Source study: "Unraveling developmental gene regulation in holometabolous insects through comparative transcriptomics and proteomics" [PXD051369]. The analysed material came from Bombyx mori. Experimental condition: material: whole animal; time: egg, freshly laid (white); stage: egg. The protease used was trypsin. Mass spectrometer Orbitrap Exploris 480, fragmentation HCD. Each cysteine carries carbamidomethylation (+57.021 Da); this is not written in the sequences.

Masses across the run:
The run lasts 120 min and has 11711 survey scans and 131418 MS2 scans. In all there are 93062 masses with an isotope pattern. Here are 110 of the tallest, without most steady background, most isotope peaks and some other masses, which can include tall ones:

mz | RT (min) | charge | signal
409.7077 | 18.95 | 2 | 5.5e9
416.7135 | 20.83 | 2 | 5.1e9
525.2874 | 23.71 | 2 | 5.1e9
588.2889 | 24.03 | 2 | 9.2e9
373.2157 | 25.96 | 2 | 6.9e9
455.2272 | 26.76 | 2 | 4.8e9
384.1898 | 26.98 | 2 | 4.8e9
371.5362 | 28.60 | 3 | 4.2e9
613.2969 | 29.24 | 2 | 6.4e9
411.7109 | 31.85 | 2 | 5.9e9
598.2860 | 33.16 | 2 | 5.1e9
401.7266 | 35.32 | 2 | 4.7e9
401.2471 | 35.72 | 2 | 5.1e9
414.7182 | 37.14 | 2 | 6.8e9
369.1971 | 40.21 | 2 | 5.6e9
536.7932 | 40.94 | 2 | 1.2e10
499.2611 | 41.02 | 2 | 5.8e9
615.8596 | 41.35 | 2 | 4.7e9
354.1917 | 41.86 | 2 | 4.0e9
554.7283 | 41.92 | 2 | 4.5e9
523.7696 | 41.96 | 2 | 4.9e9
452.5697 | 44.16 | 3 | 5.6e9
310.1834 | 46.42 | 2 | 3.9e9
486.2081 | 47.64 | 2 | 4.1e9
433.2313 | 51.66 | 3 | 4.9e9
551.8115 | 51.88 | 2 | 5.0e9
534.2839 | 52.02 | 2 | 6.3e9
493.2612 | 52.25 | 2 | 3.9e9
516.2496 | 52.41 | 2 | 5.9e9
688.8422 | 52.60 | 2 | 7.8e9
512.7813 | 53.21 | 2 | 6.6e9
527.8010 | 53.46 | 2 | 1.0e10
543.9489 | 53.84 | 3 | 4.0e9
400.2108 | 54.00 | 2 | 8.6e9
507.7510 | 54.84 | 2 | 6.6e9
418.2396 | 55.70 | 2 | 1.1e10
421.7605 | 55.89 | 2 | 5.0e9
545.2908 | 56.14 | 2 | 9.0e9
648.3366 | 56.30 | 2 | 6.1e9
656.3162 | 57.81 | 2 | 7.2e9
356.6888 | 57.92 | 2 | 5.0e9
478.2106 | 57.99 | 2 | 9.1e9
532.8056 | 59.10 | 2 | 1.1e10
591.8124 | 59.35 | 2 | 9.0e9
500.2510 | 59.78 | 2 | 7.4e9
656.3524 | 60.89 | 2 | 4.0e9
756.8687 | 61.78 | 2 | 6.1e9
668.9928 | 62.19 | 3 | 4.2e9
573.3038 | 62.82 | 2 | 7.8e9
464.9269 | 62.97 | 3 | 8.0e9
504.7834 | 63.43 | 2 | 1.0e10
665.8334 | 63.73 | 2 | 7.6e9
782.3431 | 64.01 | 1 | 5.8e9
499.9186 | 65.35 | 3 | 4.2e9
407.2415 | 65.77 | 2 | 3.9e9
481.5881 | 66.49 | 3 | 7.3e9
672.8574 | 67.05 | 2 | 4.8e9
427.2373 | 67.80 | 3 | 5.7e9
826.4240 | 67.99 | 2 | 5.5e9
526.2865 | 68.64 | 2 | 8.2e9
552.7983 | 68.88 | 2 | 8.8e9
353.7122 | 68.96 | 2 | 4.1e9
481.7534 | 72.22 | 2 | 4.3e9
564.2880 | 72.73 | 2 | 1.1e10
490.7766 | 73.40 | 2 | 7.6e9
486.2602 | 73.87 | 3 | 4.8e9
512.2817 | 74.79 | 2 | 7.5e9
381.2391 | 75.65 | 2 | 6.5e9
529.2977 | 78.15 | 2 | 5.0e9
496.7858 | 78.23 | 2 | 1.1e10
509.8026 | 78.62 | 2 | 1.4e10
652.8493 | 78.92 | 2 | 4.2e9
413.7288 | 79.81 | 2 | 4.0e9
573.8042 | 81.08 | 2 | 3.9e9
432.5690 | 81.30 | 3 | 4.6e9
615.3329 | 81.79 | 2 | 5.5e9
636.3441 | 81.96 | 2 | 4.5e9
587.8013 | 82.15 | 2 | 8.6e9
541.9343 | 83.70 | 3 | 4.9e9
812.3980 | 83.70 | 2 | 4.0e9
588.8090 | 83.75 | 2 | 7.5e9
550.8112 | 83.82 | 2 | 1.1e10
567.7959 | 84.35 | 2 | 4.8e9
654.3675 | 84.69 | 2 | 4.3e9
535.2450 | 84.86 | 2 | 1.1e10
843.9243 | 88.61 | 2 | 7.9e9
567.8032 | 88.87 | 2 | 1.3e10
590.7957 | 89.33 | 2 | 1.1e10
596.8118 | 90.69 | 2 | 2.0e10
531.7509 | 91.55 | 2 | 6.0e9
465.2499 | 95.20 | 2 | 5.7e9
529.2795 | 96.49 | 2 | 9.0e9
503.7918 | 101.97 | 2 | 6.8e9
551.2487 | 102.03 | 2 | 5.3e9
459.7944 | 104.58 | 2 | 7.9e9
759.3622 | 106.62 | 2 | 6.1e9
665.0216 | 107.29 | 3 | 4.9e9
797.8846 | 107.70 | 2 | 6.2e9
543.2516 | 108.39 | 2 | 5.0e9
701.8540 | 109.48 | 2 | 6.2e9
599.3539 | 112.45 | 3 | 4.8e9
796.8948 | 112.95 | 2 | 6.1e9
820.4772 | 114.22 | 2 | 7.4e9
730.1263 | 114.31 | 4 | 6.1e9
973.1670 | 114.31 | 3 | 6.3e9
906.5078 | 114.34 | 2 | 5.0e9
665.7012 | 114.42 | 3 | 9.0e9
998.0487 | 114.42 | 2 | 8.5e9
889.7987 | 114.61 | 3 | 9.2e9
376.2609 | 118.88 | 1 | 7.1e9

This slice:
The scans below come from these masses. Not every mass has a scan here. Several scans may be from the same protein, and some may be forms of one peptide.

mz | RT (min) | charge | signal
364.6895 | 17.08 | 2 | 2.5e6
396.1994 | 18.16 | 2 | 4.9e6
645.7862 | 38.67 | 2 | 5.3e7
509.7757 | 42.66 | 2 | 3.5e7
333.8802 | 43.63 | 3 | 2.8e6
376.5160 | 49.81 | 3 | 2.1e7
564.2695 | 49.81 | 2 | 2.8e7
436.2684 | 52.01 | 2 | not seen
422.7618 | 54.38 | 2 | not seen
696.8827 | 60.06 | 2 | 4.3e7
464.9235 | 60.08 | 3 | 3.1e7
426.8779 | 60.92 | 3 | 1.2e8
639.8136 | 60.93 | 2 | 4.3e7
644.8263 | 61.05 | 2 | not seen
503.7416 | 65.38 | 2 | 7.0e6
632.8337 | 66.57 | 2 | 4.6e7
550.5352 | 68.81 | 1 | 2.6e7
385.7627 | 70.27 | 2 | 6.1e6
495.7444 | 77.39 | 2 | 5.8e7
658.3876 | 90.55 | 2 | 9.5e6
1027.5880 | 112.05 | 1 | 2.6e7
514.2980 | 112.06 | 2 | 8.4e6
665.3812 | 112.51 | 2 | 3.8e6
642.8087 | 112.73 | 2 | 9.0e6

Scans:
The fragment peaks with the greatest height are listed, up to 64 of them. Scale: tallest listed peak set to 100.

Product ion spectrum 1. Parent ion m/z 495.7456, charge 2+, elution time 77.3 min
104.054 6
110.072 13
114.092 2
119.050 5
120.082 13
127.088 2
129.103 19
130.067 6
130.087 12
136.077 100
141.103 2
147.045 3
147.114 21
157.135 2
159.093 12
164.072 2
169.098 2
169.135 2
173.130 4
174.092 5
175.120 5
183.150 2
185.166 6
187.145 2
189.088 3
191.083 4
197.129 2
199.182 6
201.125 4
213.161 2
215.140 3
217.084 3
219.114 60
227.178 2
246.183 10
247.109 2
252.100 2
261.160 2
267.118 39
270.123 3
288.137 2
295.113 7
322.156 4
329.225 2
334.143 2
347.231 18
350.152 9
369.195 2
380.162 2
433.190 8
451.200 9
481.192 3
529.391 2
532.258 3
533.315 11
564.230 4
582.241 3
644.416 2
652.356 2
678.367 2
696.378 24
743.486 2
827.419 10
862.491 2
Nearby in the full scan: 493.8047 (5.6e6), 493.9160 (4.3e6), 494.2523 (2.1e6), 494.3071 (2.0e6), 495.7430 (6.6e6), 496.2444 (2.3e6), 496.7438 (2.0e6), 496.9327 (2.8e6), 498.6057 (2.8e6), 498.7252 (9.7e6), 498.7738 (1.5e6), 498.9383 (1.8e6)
Peak assignments:
- Imm-M, 104.05
- y1-H2O, 129.10
- y1-NH3, 130.09
- Imm-Y, 136.08
- y1, 147.11
- Imm-W, 159.09
- TV-CO internal, 173.13
- TV internal, 201.13
- y2, 246.18
- a2, 267.12
- WT internal, 288.14
- b2, 295.11
- YW-CO internal, 322.16
- y3-H2O, 329.23
- y3, 347.23
- YW internal, 350.15
- YWT-H2O internal, 433.19
- YWT internal, 451.20
- MYW internal, 481.19
- y4, 533.32
- MYWT internal, 582.24
- y5-H2O, 678.37
- y5, 696.38
- y6, 827.42
Peptide: YMYWTVK
Conf.: 99%
Alternatives: none found

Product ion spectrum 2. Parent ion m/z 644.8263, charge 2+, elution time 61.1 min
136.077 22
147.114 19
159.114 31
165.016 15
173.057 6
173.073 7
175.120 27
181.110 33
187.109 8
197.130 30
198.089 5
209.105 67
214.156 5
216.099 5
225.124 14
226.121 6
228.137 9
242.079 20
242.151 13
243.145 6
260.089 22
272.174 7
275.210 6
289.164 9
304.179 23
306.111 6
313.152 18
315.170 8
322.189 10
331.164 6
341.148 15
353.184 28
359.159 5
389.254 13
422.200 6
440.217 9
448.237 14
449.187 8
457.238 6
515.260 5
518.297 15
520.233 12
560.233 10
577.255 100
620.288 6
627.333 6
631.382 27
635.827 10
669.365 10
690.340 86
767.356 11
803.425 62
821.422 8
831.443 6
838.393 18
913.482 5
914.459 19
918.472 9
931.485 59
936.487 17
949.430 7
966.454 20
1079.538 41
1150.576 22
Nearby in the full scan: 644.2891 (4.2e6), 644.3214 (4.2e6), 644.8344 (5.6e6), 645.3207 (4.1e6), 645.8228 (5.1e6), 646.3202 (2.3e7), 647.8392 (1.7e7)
Peak assignments:
- y1, 175.12
- a2, 181.11
- b2, 209.11
- b3-H2O, 304.18
- b3, 322.19
- y3, 448.24
- y5, 620.29
- y6, 767.36
- y7, 838.39
- y8-NH3, 949.43
- y8, 966.45
- y9, 1079.54
- y10, 1150.58
Peptide: HALQAFGDCLR picked at isotope +1
Conf.: 90%
Alternatives: none found

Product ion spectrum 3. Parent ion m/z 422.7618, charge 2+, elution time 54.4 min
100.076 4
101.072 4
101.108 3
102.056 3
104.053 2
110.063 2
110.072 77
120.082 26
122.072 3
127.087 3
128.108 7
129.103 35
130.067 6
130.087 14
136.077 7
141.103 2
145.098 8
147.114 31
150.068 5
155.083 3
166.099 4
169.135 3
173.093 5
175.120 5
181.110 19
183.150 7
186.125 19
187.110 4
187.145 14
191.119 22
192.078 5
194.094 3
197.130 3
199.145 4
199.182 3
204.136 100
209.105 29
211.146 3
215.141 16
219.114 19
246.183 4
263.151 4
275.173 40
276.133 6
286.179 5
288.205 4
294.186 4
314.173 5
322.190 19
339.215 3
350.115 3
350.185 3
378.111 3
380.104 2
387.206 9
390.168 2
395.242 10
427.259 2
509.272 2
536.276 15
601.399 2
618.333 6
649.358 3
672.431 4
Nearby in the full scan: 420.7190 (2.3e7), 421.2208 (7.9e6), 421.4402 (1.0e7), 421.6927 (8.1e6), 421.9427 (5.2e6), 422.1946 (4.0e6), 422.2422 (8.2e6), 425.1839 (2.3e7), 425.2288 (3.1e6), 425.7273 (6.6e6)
Peak assignments:
- Imm-K, 101.11
- Imm-E, 102.06
- y1-H2O, 129.10
- y1-NH3, 130.09
- a2, 145.10
- y1, 147.11
- b2-H2O, 155.08
- b2, 173.09
- y2, 246.18
- y5, 601.40
- y6, 672.43
Peptide: ATAELLVK
Conf.: 90%
Alternatives: none found

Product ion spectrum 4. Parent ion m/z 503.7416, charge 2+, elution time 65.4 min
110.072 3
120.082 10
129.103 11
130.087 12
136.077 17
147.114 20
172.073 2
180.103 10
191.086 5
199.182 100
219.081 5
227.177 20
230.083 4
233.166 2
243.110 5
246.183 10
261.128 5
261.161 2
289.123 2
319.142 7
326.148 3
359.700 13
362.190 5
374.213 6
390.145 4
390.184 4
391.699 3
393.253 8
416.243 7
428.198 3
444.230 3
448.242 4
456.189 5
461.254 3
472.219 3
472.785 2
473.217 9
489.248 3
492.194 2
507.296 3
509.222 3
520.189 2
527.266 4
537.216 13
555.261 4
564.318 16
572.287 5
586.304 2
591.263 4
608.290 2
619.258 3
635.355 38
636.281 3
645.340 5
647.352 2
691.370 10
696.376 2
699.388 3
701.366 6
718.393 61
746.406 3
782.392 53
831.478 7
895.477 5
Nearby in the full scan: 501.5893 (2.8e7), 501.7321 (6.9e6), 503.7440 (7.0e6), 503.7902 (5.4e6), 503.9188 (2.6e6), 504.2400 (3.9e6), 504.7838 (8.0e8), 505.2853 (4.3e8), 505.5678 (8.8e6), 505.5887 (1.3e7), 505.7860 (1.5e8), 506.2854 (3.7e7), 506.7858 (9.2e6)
Compared with scan 1, the neutral mass is about 15.99 Da heavier. Recurring here: scan 1's y1, y2 and y5.
Peak assignments:
- y1-H2O, 129.10
- y1-NH3, 130.09
- Imm-Y, 136.08
- y1, 147.11
- y2, 246.18
- y5, 696.38
Peptide: YM[+15.9949]YWTVK
Conf.: 90%
Alternatives: none found

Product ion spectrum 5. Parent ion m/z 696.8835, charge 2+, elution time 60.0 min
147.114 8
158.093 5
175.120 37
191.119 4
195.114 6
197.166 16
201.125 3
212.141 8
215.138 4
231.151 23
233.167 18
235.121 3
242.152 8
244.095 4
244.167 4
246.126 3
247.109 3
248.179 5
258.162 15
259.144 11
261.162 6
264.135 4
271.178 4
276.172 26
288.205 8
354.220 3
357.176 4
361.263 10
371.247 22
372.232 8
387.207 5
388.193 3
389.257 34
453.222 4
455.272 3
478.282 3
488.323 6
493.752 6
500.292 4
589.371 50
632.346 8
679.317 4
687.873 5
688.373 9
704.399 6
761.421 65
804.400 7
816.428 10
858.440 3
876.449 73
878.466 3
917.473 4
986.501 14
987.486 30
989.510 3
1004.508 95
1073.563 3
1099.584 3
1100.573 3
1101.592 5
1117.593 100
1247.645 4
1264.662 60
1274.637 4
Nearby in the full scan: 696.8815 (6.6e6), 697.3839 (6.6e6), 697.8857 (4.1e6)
Peak assignments:
- y1-NH3, 158.09
- y1, 175.12
- TV internal, 201.13
- FI-CO internal, 233.17
- IQ internal, 242.15
- QD internal, 244.10
- a2, 248.18
- b2-H2O, 258.16
- b2-NH3, 259.14
- FI internal, 261.16
- y2-NH3, 271.18
- b2, 276.17
- y2, 288.21
- a3, 361.26
- b3-H2O, 371.25
- b3-NH3, 372.23
- b3, 389.26
- b8 2+, 453.22
- y4, 488.32
- b9-H2O 2+, 493.75
- b4-NH3, 500.29
- y5, 589.37
- b5, 632.35
- precursor-H2O 2+, 687.87
- precursor-NH3 2+, 688.37
- y6, 704.40
- y7, 761.42
- b7, 804.40
- y8-H2O, 858.44
- y8, 876.45
- b9-H2O, 986.50
- b9-NH3, 987.49
- b9, 1004.51
- y10-H2O, 1099.58
- y10-NH3, 1100.57
- y10, 1117.59
- y11-NH3, 1247.65
- y11, 1264.66
Peptide: KFIQDGDTVTLR
Conf.: 99%
Alternatives: none found

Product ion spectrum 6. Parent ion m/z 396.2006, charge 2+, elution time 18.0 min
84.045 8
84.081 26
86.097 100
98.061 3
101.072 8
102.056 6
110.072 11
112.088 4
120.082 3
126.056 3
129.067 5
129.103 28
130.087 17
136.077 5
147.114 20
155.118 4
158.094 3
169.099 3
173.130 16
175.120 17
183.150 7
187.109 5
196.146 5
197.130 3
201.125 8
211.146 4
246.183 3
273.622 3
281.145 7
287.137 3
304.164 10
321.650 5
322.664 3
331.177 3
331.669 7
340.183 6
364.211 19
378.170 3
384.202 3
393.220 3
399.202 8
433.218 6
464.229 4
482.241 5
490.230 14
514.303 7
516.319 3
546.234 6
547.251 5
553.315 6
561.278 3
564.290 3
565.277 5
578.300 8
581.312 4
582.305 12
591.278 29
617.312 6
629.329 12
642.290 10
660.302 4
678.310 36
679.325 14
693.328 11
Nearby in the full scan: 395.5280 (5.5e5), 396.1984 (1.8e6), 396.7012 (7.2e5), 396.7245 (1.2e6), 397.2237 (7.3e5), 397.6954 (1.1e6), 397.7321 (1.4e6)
Peak assignments:
- Imm-E-H2O, 84.05
- Imm-L/I, 86.10
- Imm-E, 102.06
- Imm-R-NH3, 112.09
- y1-NH3, 158.09
- a2, 173.13
- y1, 175.12
- b2, 201.13
- y2-NH3, 287.14
- y2, 304.16
- y4, 490.23
- y5, 591.28
- y6-H2O, 660.30
- y6, 678.31
Peptide: LSTGEER
Conf.: 95%
Alternatives: none found

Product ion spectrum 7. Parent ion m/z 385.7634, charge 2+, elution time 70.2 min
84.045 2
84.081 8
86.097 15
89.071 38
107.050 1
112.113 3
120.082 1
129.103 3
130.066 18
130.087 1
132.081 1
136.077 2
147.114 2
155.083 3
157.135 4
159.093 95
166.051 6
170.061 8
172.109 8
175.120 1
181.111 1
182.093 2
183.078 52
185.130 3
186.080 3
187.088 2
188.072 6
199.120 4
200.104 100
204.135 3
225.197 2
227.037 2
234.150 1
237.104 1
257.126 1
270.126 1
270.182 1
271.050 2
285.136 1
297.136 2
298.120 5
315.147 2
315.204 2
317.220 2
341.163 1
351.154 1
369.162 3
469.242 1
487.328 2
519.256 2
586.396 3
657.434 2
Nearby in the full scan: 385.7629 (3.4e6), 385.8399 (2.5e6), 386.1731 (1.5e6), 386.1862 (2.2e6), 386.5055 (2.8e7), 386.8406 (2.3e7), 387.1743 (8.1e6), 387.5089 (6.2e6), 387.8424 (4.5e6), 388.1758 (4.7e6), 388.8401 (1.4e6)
Peak assignments:
- Imm-K-NH3, 84.08
- Imm-L/I, 86.10
- y1-H2O, 129.10
- y1-NH3, 130.09
- y1, 147.11
- a2, 157.14
- b2, 185.13
- y2, 204.14
- y3, 317.22
- y5, 487.33
- y6, 586.40
- y7, 657.43
Peptide: LAVGLIGK
Conf.: 90%
Alternatives: none found

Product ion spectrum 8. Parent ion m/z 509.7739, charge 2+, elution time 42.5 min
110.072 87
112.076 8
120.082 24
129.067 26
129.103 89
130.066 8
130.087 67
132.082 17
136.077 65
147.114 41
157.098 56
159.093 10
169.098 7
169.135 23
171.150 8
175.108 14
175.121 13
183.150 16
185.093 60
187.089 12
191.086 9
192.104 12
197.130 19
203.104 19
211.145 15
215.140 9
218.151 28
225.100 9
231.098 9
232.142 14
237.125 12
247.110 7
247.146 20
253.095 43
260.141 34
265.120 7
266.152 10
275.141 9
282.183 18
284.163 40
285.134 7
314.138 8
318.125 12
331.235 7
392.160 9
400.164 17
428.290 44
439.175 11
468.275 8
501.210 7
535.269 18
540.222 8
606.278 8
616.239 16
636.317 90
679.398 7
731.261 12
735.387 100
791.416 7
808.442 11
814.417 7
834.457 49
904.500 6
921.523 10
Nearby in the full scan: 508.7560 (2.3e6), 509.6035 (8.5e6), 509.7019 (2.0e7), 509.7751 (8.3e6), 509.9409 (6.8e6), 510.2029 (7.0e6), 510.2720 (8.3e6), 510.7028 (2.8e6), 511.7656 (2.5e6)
Peak assignments:
- a2, 157.10
- y1, 175.12
- b2, 185.09
- b3-H2O, 266.15
- b3, 284.16
- y2-NH3, 318.13
- y4, 535.27
- y5, 636.32
- y6, 735.39
- y7, 834.46
Peptide: SPVVTTVCR
Conf.: 99%
Alternatives: none found

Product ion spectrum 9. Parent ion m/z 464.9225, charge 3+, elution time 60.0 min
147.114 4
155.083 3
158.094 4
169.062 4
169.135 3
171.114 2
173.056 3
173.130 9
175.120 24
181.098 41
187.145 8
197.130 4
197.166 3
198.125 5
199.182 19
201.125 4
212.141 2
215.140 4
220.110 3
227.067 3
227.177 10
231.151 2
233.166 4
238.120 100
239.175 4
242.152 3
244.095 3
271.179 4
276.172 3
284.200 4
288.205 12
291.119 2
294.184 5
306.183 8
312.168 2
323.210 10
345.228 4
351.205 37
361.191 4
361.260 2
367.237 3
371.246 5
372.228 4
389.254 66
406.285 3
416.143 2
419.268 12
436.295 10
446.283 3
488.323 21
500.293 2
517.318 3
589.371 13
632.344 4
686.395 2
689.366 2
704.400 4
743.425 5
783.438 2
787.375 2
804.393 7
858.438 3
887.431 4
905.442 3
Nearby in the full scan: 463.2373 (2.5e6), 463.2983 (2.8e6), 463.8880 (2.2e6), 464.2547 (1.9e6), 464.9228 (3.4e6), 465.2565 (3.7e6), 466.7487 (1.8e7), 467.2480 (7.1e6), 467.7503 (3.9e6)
The same neutral mass as scan 5, at another charge and at about the same time. Recurring here: scan 5's b3, b5, b7, y1, y2, y4, y5 and y6.
Peak assignments:
- y1-NH3, 158.09
- y1, 175.12
- y2-NH3, 271.18
- b2, 276.17
- y2, 288.21
- a3, 361.26
- b3-H2O, 371.25
- b3-NH3, 372.23
- b3, 389.25
- QDGD internal, 416.14
- y4, 488.32
- b4-NH3, 500.29
- b4, 517.32
- y5, 589.37
- b5, 632.34
- y6-H2O, 686.40
- b6, 689.37
- y6, 704.40
- b7-NH3, 787.38
- b7, 804.39
- y8-H2O, 858.44
- b8-H2O, 887.43
- b8, 905.44
Peptide: KFIQDGDTVTLR
Conf.: 99%
Alternatives: none found

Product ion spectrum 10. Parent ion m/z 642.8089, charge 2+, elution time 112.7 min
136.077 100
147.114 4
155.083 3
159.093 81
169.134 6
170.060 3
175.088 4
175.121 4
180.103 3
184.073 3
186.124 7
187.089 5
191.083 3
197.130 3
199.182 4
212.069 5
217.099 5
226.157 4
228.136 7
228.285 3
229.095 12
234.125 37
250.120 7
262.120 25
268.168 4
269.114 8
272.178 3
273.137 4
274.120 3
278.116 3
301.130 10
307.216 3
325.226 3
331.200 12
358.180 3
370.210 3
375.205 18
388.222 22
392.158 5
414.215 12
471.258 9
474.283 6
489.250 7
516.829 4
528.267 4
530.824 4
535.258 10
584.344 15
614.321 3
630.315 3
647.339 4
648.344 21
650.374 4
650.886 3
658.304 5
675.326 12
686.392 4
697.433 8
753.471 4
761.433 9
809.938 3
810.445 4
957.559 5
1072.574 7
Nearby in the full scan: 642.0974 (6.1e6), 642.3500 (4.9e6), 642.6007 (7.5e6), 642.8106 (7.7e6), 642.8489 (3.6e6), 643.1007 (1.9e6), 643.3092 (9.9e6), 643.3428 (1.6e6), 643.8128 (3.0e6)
Peak assignments:
- Imm-Y, 136.08
- Imm-W, 159.09
- IN internal, 228.14
- NN internal, 229.10
- a2, 234.13
- NY-CO internal, 250.12
- b2, 262.12
- y2, 269.11
- NW-CO internal, 273.14
- NY internal, 278.12
- NW internal, 301.13
- b3-NH3, 358.18
- b3, 375.21
- NNY internal, 392.16
- INW internal, 414.22
- b4, 489.25
- a5, 647.34
- b5-NH3, 658.30
- b5, 675.33
Peptide: NFINWINNYS
Conf.: 95%
Alternatives: none found
Likely also present: KPVALLMHGLLGSADDWLLM[+15.9949]GPSK/4 at m/z 642.10, with y1 147.11, b2 226.16, b3 325.23, y3 331.20, y4 388.22, y5 535.26, y6 648.34, b7 753.47

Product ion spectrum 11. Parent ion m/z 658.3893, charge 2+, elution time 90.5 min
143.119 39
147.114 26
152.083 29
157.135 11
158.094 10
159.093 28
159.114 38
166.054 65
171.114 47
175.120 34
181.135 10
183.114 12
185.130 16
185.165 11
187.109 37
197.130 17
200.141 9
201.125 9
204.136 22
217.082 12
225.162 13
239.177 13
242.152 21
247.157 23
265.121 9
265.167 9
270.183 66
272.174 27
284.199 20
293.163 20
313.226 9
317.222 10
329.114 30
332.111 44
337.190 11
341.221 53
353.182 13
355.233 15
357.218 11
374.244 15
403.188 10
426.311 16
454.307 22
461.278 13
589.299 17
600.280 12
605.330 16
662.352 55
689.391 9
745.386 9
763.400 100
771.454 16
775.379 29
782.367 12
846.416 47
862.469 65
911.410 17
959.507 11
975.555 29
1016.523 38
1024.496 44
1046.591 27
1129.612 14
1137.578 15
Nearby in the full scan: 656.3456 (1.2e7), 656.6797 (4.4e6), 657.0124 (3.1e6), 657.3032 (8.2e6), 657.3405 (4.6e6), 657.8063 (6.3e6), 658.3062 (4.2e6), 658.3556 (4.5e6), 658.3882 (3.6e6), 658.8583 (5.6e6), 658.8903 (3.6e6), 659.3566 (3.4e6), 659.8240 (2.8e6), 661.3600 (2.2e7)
Peak assignments:
- a2, 143.12
- y1, 147.11
- AL-CO internal, 157.14
- b2, 171.11
- VT-H2O internal, 183.11
- AL internal, 185.13
- y2-NH3, 187.11
- VT internal, 201.13
- y2, 204.14
- b3, 270.18
- LVA internal, 284.20
- a4, 313.23
- y3, 317.22
- b4, 341.22
- y4-NH3, 357.22
- y4, 374.24
- a5, 426.31
- b5, 454.31
- y5, 461.28
- y7, 605.33
- y8, 662.35
- y9-H2O, 745.39
- y9, 763.40
- y10, 862.47
- y11, 975.56
- y12, 1046.59
Peptide: GLVALVTGGSSGLGK
Conf.: 99%
Alternatives: none found

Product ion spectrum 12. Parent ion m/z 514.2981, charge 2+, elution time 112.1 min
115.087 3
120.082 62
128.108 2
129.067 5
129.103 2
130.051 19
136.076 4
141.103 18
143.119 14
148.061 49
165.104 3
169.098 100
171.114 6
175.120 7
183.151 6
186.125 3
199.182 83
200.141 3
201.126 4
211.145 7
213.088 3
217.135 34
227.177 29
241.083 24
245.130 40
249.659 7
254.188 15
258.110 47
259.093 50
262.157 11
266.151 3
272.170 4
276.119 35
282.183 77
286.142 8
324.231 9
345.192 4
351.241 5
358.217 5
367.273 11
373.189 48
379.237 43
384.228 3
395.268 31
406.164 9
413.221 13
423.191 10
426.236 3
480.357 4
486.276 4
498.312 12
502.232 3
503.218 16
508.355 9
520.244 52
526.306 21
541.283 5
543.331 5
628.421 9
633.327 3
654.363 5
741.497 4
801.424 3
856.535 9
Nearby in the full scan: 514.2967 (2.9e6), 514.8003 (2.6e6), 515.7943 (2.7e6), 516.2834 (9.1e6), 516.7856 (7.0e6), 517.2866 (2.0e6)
Peak assignments:
- Imm-F, 120.08
- y1-H2O, 130.05
- PA-CO internal, 141.10
- y1, 148.06
- PA internal, 169.10
- LP-CO internal, 183.15
- a2, 199.18
- LP internal, 211.15
- PF-CO internal, 217.14
- b2, 227.18
- PF internal, 245.13
- y2-H2O, 258.11
- y2-NH3, 259.09
- y2, 276.12
- LPA internal, 282.18
- b3, 324.23
- IPF internal, 358.22
- a4, 367.27
- PFQ internal, 373.19
- PAIP internal, 379.24
- b4, 395.27
- y3-NH3, 406.16
- y3, 423.19
- a5, 480.36
- IPFQ internal, 486.28
- y4-H2O, 502.23
- y4-NH3, 503.22
- b5, 508.36
- y4, 520.24
- PAIPF internal, 526.31
- y5, 633.33
- PAIPFQ internal, 654.36
- y7, 801.42
Peptide: LLPAIPFQE
Conf.: 99%
Alternatives: none found

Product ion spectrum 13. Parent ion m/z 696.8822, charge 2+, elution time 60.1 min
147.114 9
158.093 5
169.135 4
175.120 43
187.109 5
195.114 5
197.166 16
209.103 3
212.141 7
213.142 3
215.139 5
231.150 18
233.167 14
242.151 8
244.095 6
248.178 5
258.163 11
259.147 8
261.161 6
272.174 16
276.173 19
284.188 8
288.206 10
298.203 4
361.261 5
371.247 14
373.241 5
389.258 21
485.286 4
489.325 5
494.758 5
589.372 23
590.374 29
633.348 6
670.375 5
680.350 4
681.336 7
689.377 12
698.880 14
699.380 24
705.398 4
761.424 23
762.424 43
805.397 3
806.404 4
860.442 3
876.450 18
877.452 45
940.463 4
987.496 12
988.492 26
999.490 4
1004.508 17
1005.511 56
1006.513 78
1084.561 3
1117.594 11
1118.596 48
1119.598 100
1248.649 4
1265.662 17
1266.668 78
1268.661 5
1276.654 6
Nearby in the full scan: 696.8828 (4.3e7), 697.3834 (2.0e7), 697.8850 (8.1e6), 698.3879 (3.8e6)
Same precursor as scan 5 and at about the same time. Shared peaks include scan 5's b3, b9, y1, y2, y5, y7, y8 and y10.
Peak assignments:
- y1-NH3, 158.09
- y1, 175.12
- a2, 248.18
- b2-H2O, 258.16
- b2-NH3, 259.15
- b2, 276.17
- y2, 288.21
- a3, 361.26
- b3-H2O, 371.25
- b3, 389.26
- y5, 589.37
- y7, 761.42
- y8, 876.45
- b9-NH3, 987.50
- b9, 1004.51
- y10, 1117.59
Peptide: KFIQDGDTVTLR
Conf.: 99%
Alternatives: none found

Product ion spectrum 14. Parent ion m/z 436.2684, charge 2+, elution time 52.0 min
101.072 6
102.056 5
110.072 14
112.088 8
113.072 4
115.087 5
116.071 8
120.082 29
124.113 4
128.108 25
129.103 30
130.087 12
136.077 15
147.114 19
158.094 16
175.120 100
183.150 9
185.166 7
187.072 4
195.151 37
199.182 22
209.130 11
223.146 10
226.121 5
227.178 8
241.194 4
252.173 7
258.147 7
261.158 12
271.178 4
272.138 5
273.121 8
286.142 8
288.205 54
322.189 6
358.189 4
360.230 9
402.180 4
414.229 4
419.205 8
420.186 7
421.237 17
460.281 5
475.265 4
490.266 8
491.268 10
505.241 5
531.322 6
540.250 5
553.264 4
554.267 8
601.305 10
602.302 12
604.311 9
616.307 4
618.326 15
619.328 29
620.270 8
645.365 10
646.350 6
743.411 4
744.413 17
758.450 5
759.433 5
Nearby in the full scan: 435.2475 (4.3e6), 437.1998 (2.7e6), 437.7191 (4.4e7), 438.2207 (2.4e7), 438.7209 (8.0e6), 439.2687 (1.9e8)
Peak assignments:
- y1-H2O, 129.10
- y1-NH3, 130.09
- y1, 147.11
- a2, 199.18
- b2, 227.18
- y2, 261.16
- y3, 360.23
- y6, 645.37
- y7, 758.45
Peptide: ILDAVVNK
Conf.: 90%
Alternatives: none found

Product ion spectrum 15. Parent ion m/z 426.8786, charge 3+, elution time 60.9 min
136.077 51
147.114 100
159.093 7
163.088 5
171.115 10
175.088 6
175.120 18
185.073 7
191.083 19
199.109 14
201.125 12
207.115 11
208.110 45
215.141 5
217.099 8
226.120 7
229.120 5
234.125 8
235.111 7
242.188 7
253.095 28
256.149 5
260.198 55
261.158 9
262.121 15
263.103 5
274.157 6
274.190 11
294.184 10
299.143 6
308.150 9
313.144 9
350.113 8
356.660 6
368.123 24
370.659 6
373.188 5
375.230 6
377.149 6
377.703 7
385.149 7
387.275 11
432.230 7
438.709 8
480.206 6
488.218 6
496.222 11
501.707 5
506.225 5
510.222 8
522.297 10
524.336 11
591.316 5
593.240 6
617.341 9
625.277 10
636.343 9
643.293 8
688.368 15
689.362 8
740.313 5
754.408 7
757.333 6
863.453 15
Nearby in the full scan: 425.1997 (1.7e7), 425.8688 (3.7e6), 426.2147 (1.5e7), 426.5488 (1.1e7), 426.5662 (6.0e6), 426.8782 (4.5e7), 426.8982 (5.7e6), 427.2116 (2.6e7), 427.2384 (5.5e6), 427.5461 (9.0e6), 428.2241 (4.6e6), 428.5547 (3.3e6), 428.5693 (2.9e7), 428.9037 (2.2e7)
Peak assignments:
- y1, 147.11
- y2-H2O, 242.19
- b2, 253.10
- y2, 260.20
- b5-H2O 2+, 313.14
- b3-H2O, 350.11
- b3, 368.12
- b6-NH3 2+, 370.66
- y3, 375.23
- NFD internal, 377.15
- b4, 496.22
- b8-NH3 2+, 501.71
- DDKF internal, 506.23
- b8 2+, 510.22
- y4, 522.30
- b5-H2O, 625.28
- y5, 636.34
- b5, 643.29
- b6-NH3, 740.31
- b6, 757.33
Peptide: HDDKFNFDIK
Conf.: 99%
Alternatives: none found

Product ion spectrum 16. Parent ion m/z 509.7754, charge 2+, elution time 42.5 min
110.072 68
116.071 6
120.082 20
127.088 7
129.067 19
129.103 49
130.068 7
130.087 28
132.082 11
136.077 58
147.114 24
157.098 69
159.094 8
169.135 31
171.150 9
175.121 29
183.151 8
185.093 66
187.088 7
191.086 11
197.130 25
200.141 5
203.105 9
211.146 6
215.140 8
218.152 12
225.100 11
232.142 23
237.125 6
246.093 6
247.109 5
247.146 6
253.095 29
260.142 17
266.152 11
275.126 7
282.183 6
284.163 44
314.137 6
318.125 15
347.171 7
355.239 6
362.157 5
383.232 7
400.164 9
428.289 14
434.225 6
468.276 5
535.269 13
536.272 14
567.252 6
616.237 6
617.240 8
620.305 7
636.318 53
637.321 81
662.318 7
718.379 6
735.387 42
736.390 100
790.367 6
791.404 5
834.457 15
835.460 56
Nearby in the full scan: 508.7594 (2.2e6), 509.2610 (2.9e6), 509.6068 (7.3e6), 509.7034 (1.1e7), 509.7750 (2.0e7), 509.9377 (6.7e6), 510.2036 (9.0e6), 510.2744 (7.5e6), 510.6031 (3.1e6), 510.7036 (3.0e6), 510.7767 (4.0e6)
The same precursor as scan 8 and at about the same time. Recurring here: that scan's b2, b3, y1, y4, y5, y6 and y7.
Peak assignments:
- a2, 157.10
- y1, 175.12
- b2, 185.09
- b3-H2O, 266.15
- b3, 284.16
- y2-NH3, 318.13
- a4, 355.24
- b4, 383.23
- y3, 434.23
- y4, 535.27
- y5, 636.32
- y6, 735.39
- y7, 834.46
Peptide: SPVVTTVCR
Conf.: 99%
Alternatives: none found

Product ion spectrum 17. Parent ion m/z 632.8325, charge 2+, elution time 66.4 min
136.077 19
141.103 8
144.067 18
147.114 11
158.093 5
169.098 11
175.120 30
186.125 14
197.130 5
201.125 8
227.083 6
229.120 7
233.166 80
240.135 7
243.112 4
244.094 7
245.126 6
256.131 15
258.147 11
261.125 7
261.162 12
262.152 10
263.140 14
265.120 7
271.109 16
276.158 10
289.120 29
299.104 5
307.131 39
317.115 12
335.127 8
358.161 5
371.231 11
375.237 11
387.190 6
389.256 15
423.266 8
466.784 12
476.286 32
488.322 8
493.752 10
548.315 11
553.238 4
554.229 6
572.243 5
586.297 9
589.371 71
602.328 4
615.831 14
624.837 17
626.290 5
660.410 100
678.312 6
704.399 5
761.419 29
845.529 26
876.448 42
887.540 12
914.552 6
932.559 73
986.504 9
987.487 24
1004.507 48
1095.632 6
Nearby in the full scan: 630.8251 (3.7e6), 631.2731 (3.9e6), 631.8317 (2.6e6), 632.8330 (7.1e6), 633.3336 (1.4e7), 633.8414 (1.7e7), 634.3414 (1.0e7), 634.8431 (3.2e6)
Against scan 9, this peptide measures about 128.10 Da lighter. Shared peaks include that scan's y1, y4, y5 and y6. Shifted by that mass: scan 9's b3 to 261.16 (b2 here).
Peak assignments:
- y1-NH3, 158.09
- y1, 175.12
- a2, 233.17
- b2, 261.16
- y3, 389.26
- y4, 488.32
- y9-H2O 2+, 493.75
- y5, 589.37
- y6, 704.40
- y7, 761.42
- y8, 876.45
- y9-H2O, 986.50
- y9-NH3, 987.49
- y9, 1004.51
Peptide: FIQDGDTVTLR
Conf.: 99%
Alternatives: none found

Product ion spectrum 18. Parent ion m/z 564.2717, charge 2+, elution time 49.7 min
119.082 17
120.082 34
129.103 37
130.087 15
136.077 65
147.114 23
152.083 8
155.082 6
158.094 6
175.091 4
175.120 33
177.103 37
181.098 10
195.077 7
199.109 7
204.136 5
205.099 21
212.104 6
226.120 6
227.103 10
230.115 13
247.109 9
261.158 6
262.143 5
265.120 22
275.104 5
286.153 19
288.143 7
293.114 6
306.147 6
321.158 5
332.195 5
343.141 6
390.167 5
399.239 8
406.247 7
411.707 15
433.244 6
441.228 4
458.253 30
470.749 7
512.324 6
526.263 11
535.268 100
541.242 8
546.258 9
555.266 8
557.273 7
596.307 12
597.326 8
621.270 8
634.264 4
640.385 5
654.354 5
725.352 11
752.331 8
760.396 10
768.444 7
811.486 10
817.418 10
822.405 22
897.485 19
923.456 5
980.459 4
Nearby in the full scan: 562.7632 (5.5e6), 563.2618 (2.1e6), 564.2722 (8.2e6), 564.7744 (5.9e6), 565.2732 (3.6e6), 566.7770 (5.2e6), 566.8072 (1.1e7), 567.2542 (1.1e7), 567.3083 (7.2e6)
Peak assignments:
- Imm-F, 120.08
- y1-H2O, 129.10
- y1-NH3, 130.09
- Imm-Y, 136.08
- y1, 147.11
- a2, 177.10
- b2, 205.10
- y2, 261.16
- b3, 306.15
- y3, 332.20
- PEY internal, 390.17
- y7 2+, 411.71
- y4, 433.24
- precursor-H2O 2+, 555.27
- y5, 596.31
- y6, 725.35
- y7, 822.41
- y8, 923.46
Peptide: GFTPEYTANK
Conf.: 90%
Alternatives: none found

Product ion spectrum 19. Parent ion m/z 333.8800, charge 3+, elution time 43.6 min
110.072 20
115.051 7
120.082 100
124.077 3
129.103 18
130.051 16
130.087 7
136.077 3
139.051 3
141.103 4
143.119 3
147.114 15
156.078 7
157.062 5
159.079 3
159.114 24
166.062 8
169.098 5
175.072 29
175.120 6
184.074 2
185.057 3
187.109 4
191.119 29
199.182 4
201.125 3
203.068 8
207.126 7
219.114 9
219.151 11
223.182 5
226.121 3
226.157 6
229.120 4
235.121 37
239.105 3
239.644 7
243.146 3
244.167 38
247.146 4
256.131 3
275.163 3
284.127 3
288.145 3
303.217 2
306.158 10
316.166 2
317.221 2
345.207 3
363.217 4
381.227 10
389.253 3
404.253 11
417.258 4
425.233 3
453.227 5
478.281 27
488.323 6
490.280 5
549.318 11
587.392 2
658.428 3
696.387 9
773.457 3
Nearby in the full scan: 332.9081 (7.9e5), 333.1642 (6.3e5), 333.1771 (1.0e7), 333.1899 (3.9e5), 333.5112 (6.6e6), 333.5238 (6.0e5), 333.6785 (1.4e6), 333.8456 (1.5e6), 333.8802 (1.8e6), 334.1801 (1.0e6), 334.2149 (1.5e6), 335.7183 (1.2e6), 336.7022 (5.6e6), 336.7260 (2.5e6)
Relative to scan 14, this peptide measures about 128.10 Da heavier. Recurring here: that scan's y1. Moved by the same mass: scan 14's y2 to 389.25 (y3 here), y3 to 488.32 (y4 here), y6 to 773.46 (y7 here).
Peak assignments:
- y1-H2O, 129.10
- y1-NH3, 130.09
- y1, 147.11
- a2, 199.18
- y3, 389.25
- y4, 488.32
- y5, 587.39
- y6, 658.43
- y7, 773.46
Peptide: ILDAVVNKK
Conf.: 90%
Alternatives: none found
Likely also present: DSVFAPHPK/3 at m/z 333.18, with b2 203.07, y2 244.17, y3 381.23, y4 478.28, y5 549.32, y6 696.39

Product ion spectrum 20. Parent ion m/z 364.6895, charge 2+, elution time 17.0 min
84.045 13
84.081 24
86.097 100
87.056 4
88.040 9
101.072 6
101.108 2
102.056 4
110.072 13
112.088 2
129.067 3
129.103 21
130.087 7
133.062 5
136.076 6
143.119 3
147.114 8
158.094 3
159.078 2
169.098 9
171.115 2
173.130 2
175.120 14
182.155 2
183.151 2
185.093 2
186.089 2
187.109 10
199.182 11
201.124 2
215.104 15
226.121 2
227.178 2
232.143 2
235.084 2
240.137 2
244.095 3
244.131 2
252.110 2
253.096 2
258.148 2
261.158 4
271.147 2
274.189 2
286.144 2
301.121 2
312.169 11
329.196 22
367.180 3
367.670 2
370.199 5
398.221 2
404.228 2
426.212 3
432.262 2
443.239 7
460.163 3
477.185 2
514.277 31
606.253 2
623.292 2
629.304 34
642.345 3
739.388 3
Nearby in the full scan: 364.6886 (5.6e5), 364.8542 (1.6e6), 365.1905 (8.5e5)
Peak assignments:
- Imm-N, 87.06
- Imm-D, 88.04
- Imm-R-NH3, 112.09
- y1-NH3, 158.09
- y1, 175.12
- a2, 187.11
- b2, 215.10
- y2, 232.14
- a3, 258.15
- b3, 286.14
- y3-NH3, 312.17
- y3, 329.20
- y4-NH3, 426.21
- y4, 443.24
- y5, 514.28
- y6, 629.30
Peptide: VDANPGR
Conf.: 99%
Alternatives: none found

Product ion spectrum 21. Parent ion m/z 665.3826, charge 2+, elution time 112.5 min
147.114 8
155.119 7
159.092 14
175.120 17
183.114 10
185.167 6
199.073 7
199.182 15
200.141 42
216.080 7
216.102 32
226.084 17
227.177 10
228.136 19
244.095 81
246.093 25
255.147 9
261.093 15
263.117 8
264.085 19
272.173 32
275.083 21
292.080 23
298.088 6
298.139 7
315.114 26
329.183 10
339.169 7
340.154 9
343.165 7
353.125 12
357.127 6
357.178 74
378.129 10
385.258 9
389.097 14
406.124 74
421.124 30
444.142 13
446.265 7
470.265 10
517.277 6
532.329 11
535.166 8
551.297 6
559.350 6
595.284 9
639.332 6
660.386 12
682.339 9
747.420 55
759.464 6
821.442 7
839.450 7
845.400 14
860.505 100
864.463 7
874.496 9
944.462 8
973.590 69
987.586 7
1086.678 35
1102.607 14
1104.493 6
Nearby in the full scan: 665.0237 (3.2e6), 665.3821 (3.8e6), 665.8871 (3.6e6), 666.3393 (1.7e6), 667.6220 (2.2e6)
Peak assignments:
- y1, 175.12
- LI-CO internal, 199.18
- a2, 216.10
- b2-H2O, 226.08
- LI internal, 227.18
- b2, 244.10
- y2-NH3, 255.15
- y2, 272.17
- a3, 329.18
- b3-H2O, 339.17
- b3-NH3, 340.15
- b3, 357.18
- y3, 385.26
- b4, 470.27
- y4, 532.33
- y5, 660.39
- y6, 747.42
- y7, 860.51
- y8, 973.59
- y9, 1086.68
Peptide: NELILSQFLPR
Conf.: 99%
Alternatives: none found
Likely also present: IVSMHALSPIVYMNYVR/3 at m/z 665.02, with y4 551.30, b6 639.33, y5 682.34, b8 839.45, y6 845.40

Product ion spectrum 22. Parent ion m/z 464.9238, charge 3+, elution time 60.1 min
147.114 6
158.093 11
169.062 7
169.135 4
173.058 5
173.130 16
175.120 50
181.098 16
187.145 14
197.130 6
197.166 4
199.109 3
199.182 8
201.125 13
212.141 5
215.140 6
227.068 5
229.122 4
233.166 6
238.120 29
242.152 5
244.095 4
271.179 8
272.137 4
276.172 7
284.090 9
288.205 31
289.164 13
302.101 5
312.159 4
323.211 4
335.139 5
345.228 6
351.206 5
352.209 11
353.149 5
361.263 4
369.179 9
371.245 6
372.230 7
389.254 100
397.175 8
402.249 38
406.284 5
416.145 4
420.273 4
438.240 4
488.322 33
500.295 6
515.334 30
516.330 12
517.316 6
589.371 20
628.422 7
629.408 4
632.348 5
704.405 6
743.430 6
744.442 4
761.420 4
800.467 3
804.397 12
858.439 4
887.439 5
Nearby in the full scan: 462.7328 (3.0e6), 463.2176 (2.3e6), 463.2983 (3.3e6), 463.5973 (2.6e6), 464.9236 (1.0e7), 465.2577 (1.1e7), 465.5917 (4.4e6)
The same neutral mass as scan 13, at another charge and at about the same time. The peaks in common include scan 13's b2, b3, y1, y2, y5 and y7.
Peak assignments:
- y1-NH3, 158.09
- DG internal, 173.06
- TV-CO internal, 173.13
- y1, 175.12
- TL-CO internal, 187.15
- TL-H2O internal, 197.13
- TV internal, 201.13
- TL internal, 215.14
- IQ internal, 242.15
- QD internal, 244.10
- y2-NH3, 271.18
- b2, 276.17
- y2, 288.21
- a3, 361.26
- b3-H2O, 371.25
- b3-NH3, 372.23
- b3, 389.25
- QDGD internal, 416.15
- y4, 488.32
- b4-NH3, 500.30
- b4, 517.32
- y5, 589.37
- b5, 632.35
- y6, 704.41
- y7, 761.42
- b7, 804.40
- y8-H2O, 858.44
- b8-H2O, 887.44
Peptide: KFIQDGDTVTLR
Conf.: 99%
Alternatives: none found
Likely also present: EGDLLLNR/2 at m/z 465.26, with y2 289.16, b3 302.10, y3 402.25, y4 515.33, y5 628.42, y7 800.47

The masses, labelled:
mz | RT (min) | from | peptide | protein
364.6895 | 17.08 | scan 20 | VDANPGR | COII
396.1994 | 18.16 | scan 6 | LSTGEER | Fumarylacetoacetase (Q2F699)
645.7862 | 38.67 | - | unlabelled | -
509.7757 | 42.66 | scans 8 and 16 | SPVVTTVCR | Fumarylacetoacetase (Q2F699)
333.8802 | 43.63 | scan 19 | ILDAVVNKK | Ketoreductase domain-containing protein (A0A8R1WG76)
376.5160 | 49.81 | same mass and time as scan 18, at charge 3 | GFTPEYTANK | Ketoreductase domain-containing protein (A0A8R1WG76)
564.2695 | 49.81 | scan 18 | GFTPEYTANK | Ketoreductase domain-containing protein (A0A8R1WG76)
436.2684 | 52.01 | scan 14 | ILDAVVNK | Ketoreductase domain-containing protein (A0A8R1WG76)
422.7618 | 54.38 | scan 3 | ATAELLVK | 3-hydroxyacyl-CoA dehydrogenase type-2 (Q1HPX9)
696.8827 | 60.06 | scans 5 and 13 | KFIQDGDTVTLR | Fumarylacetoacetase (Q2F699)
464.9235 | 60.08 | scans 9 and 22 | KFIQDGDTVTLR | Fumarylacetoacetase (Q2F699)
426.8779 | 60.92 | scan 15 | HDDKFNFDIK | Fumarylacetoacetase (Q2F699)
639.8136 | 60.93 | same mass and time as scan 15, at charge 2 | HDDKFNFDIK | Fumarylacetoacetase (Q2F699)
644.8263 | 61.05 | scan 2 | HALQAFGDCLR picked at isotope +1 | Ketoreductase domain-containing protein (A0A8R1WG76)
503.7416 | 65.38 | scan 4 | YM[+15.9949]YWTVK | Fumarylacetoacetase (Q2F699)
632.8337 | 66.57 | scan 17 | FIQDGDTVTLR | Fumarylacetoacetase (Q2F699)
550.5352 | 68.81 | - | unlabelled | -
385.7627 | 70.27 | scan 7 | LAVGLIGK | 3-hydroxyacyl-CoA dehydrogenase type-2 (Q1HPX9)
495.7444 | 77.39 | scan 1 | YMYWTVK | Fumarylacetoacetase (Q2F699)
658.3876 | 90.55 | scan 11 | GLVALVTGGSSGLGK | 3-hydroxyacyl-CoA dehydrogenase type-2 (Q1HPX9)
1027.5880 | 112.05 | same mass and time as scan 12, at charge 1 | LLPAIPFQE | Fumarylacetoacetase (Q2F699)
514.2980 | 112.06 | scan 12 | LLPAIPFQE | Fumarylacetoacetase (Q2F699)
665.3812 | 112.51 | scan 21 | NELILSQFLPR | Ketoreductase domain-containing protein (A0A8R1WG76)
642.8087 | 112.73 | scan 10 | NFINWINNYS | COII

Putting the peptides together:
- Scans 1, 4, 5, 6, 8, 9, 12, 13, 15, 16, 17 and 22: 7 peptides of Fumarylacetoacetase (693082, Q2F699). These scans cover residues 291-300, 310-318, 323-329, 377-395 and 415-423 of its 423 residues.
- Scans 2, 14, 18, 19 and 21: 5 peptides of Ketoreductase domain-containing protein (A0A8R1WG76). These scans cover residues 203-213 and 257-286 of its 310 residues.
- Scans 3, 7 and 11: 3 peptides of 3-hydroxyacyl-CoA dehydrogenase type-2 (732961, Q1HPX9). These scans cover residues 4-26 and 125-132 of its 255 residues.
- Scans 10 and 20: 2 peptides of Cytochrome c oxidase subunit 2 (COII, Q9MID9). These scans cover residues 172-178 and 218-227 of its 227 residues.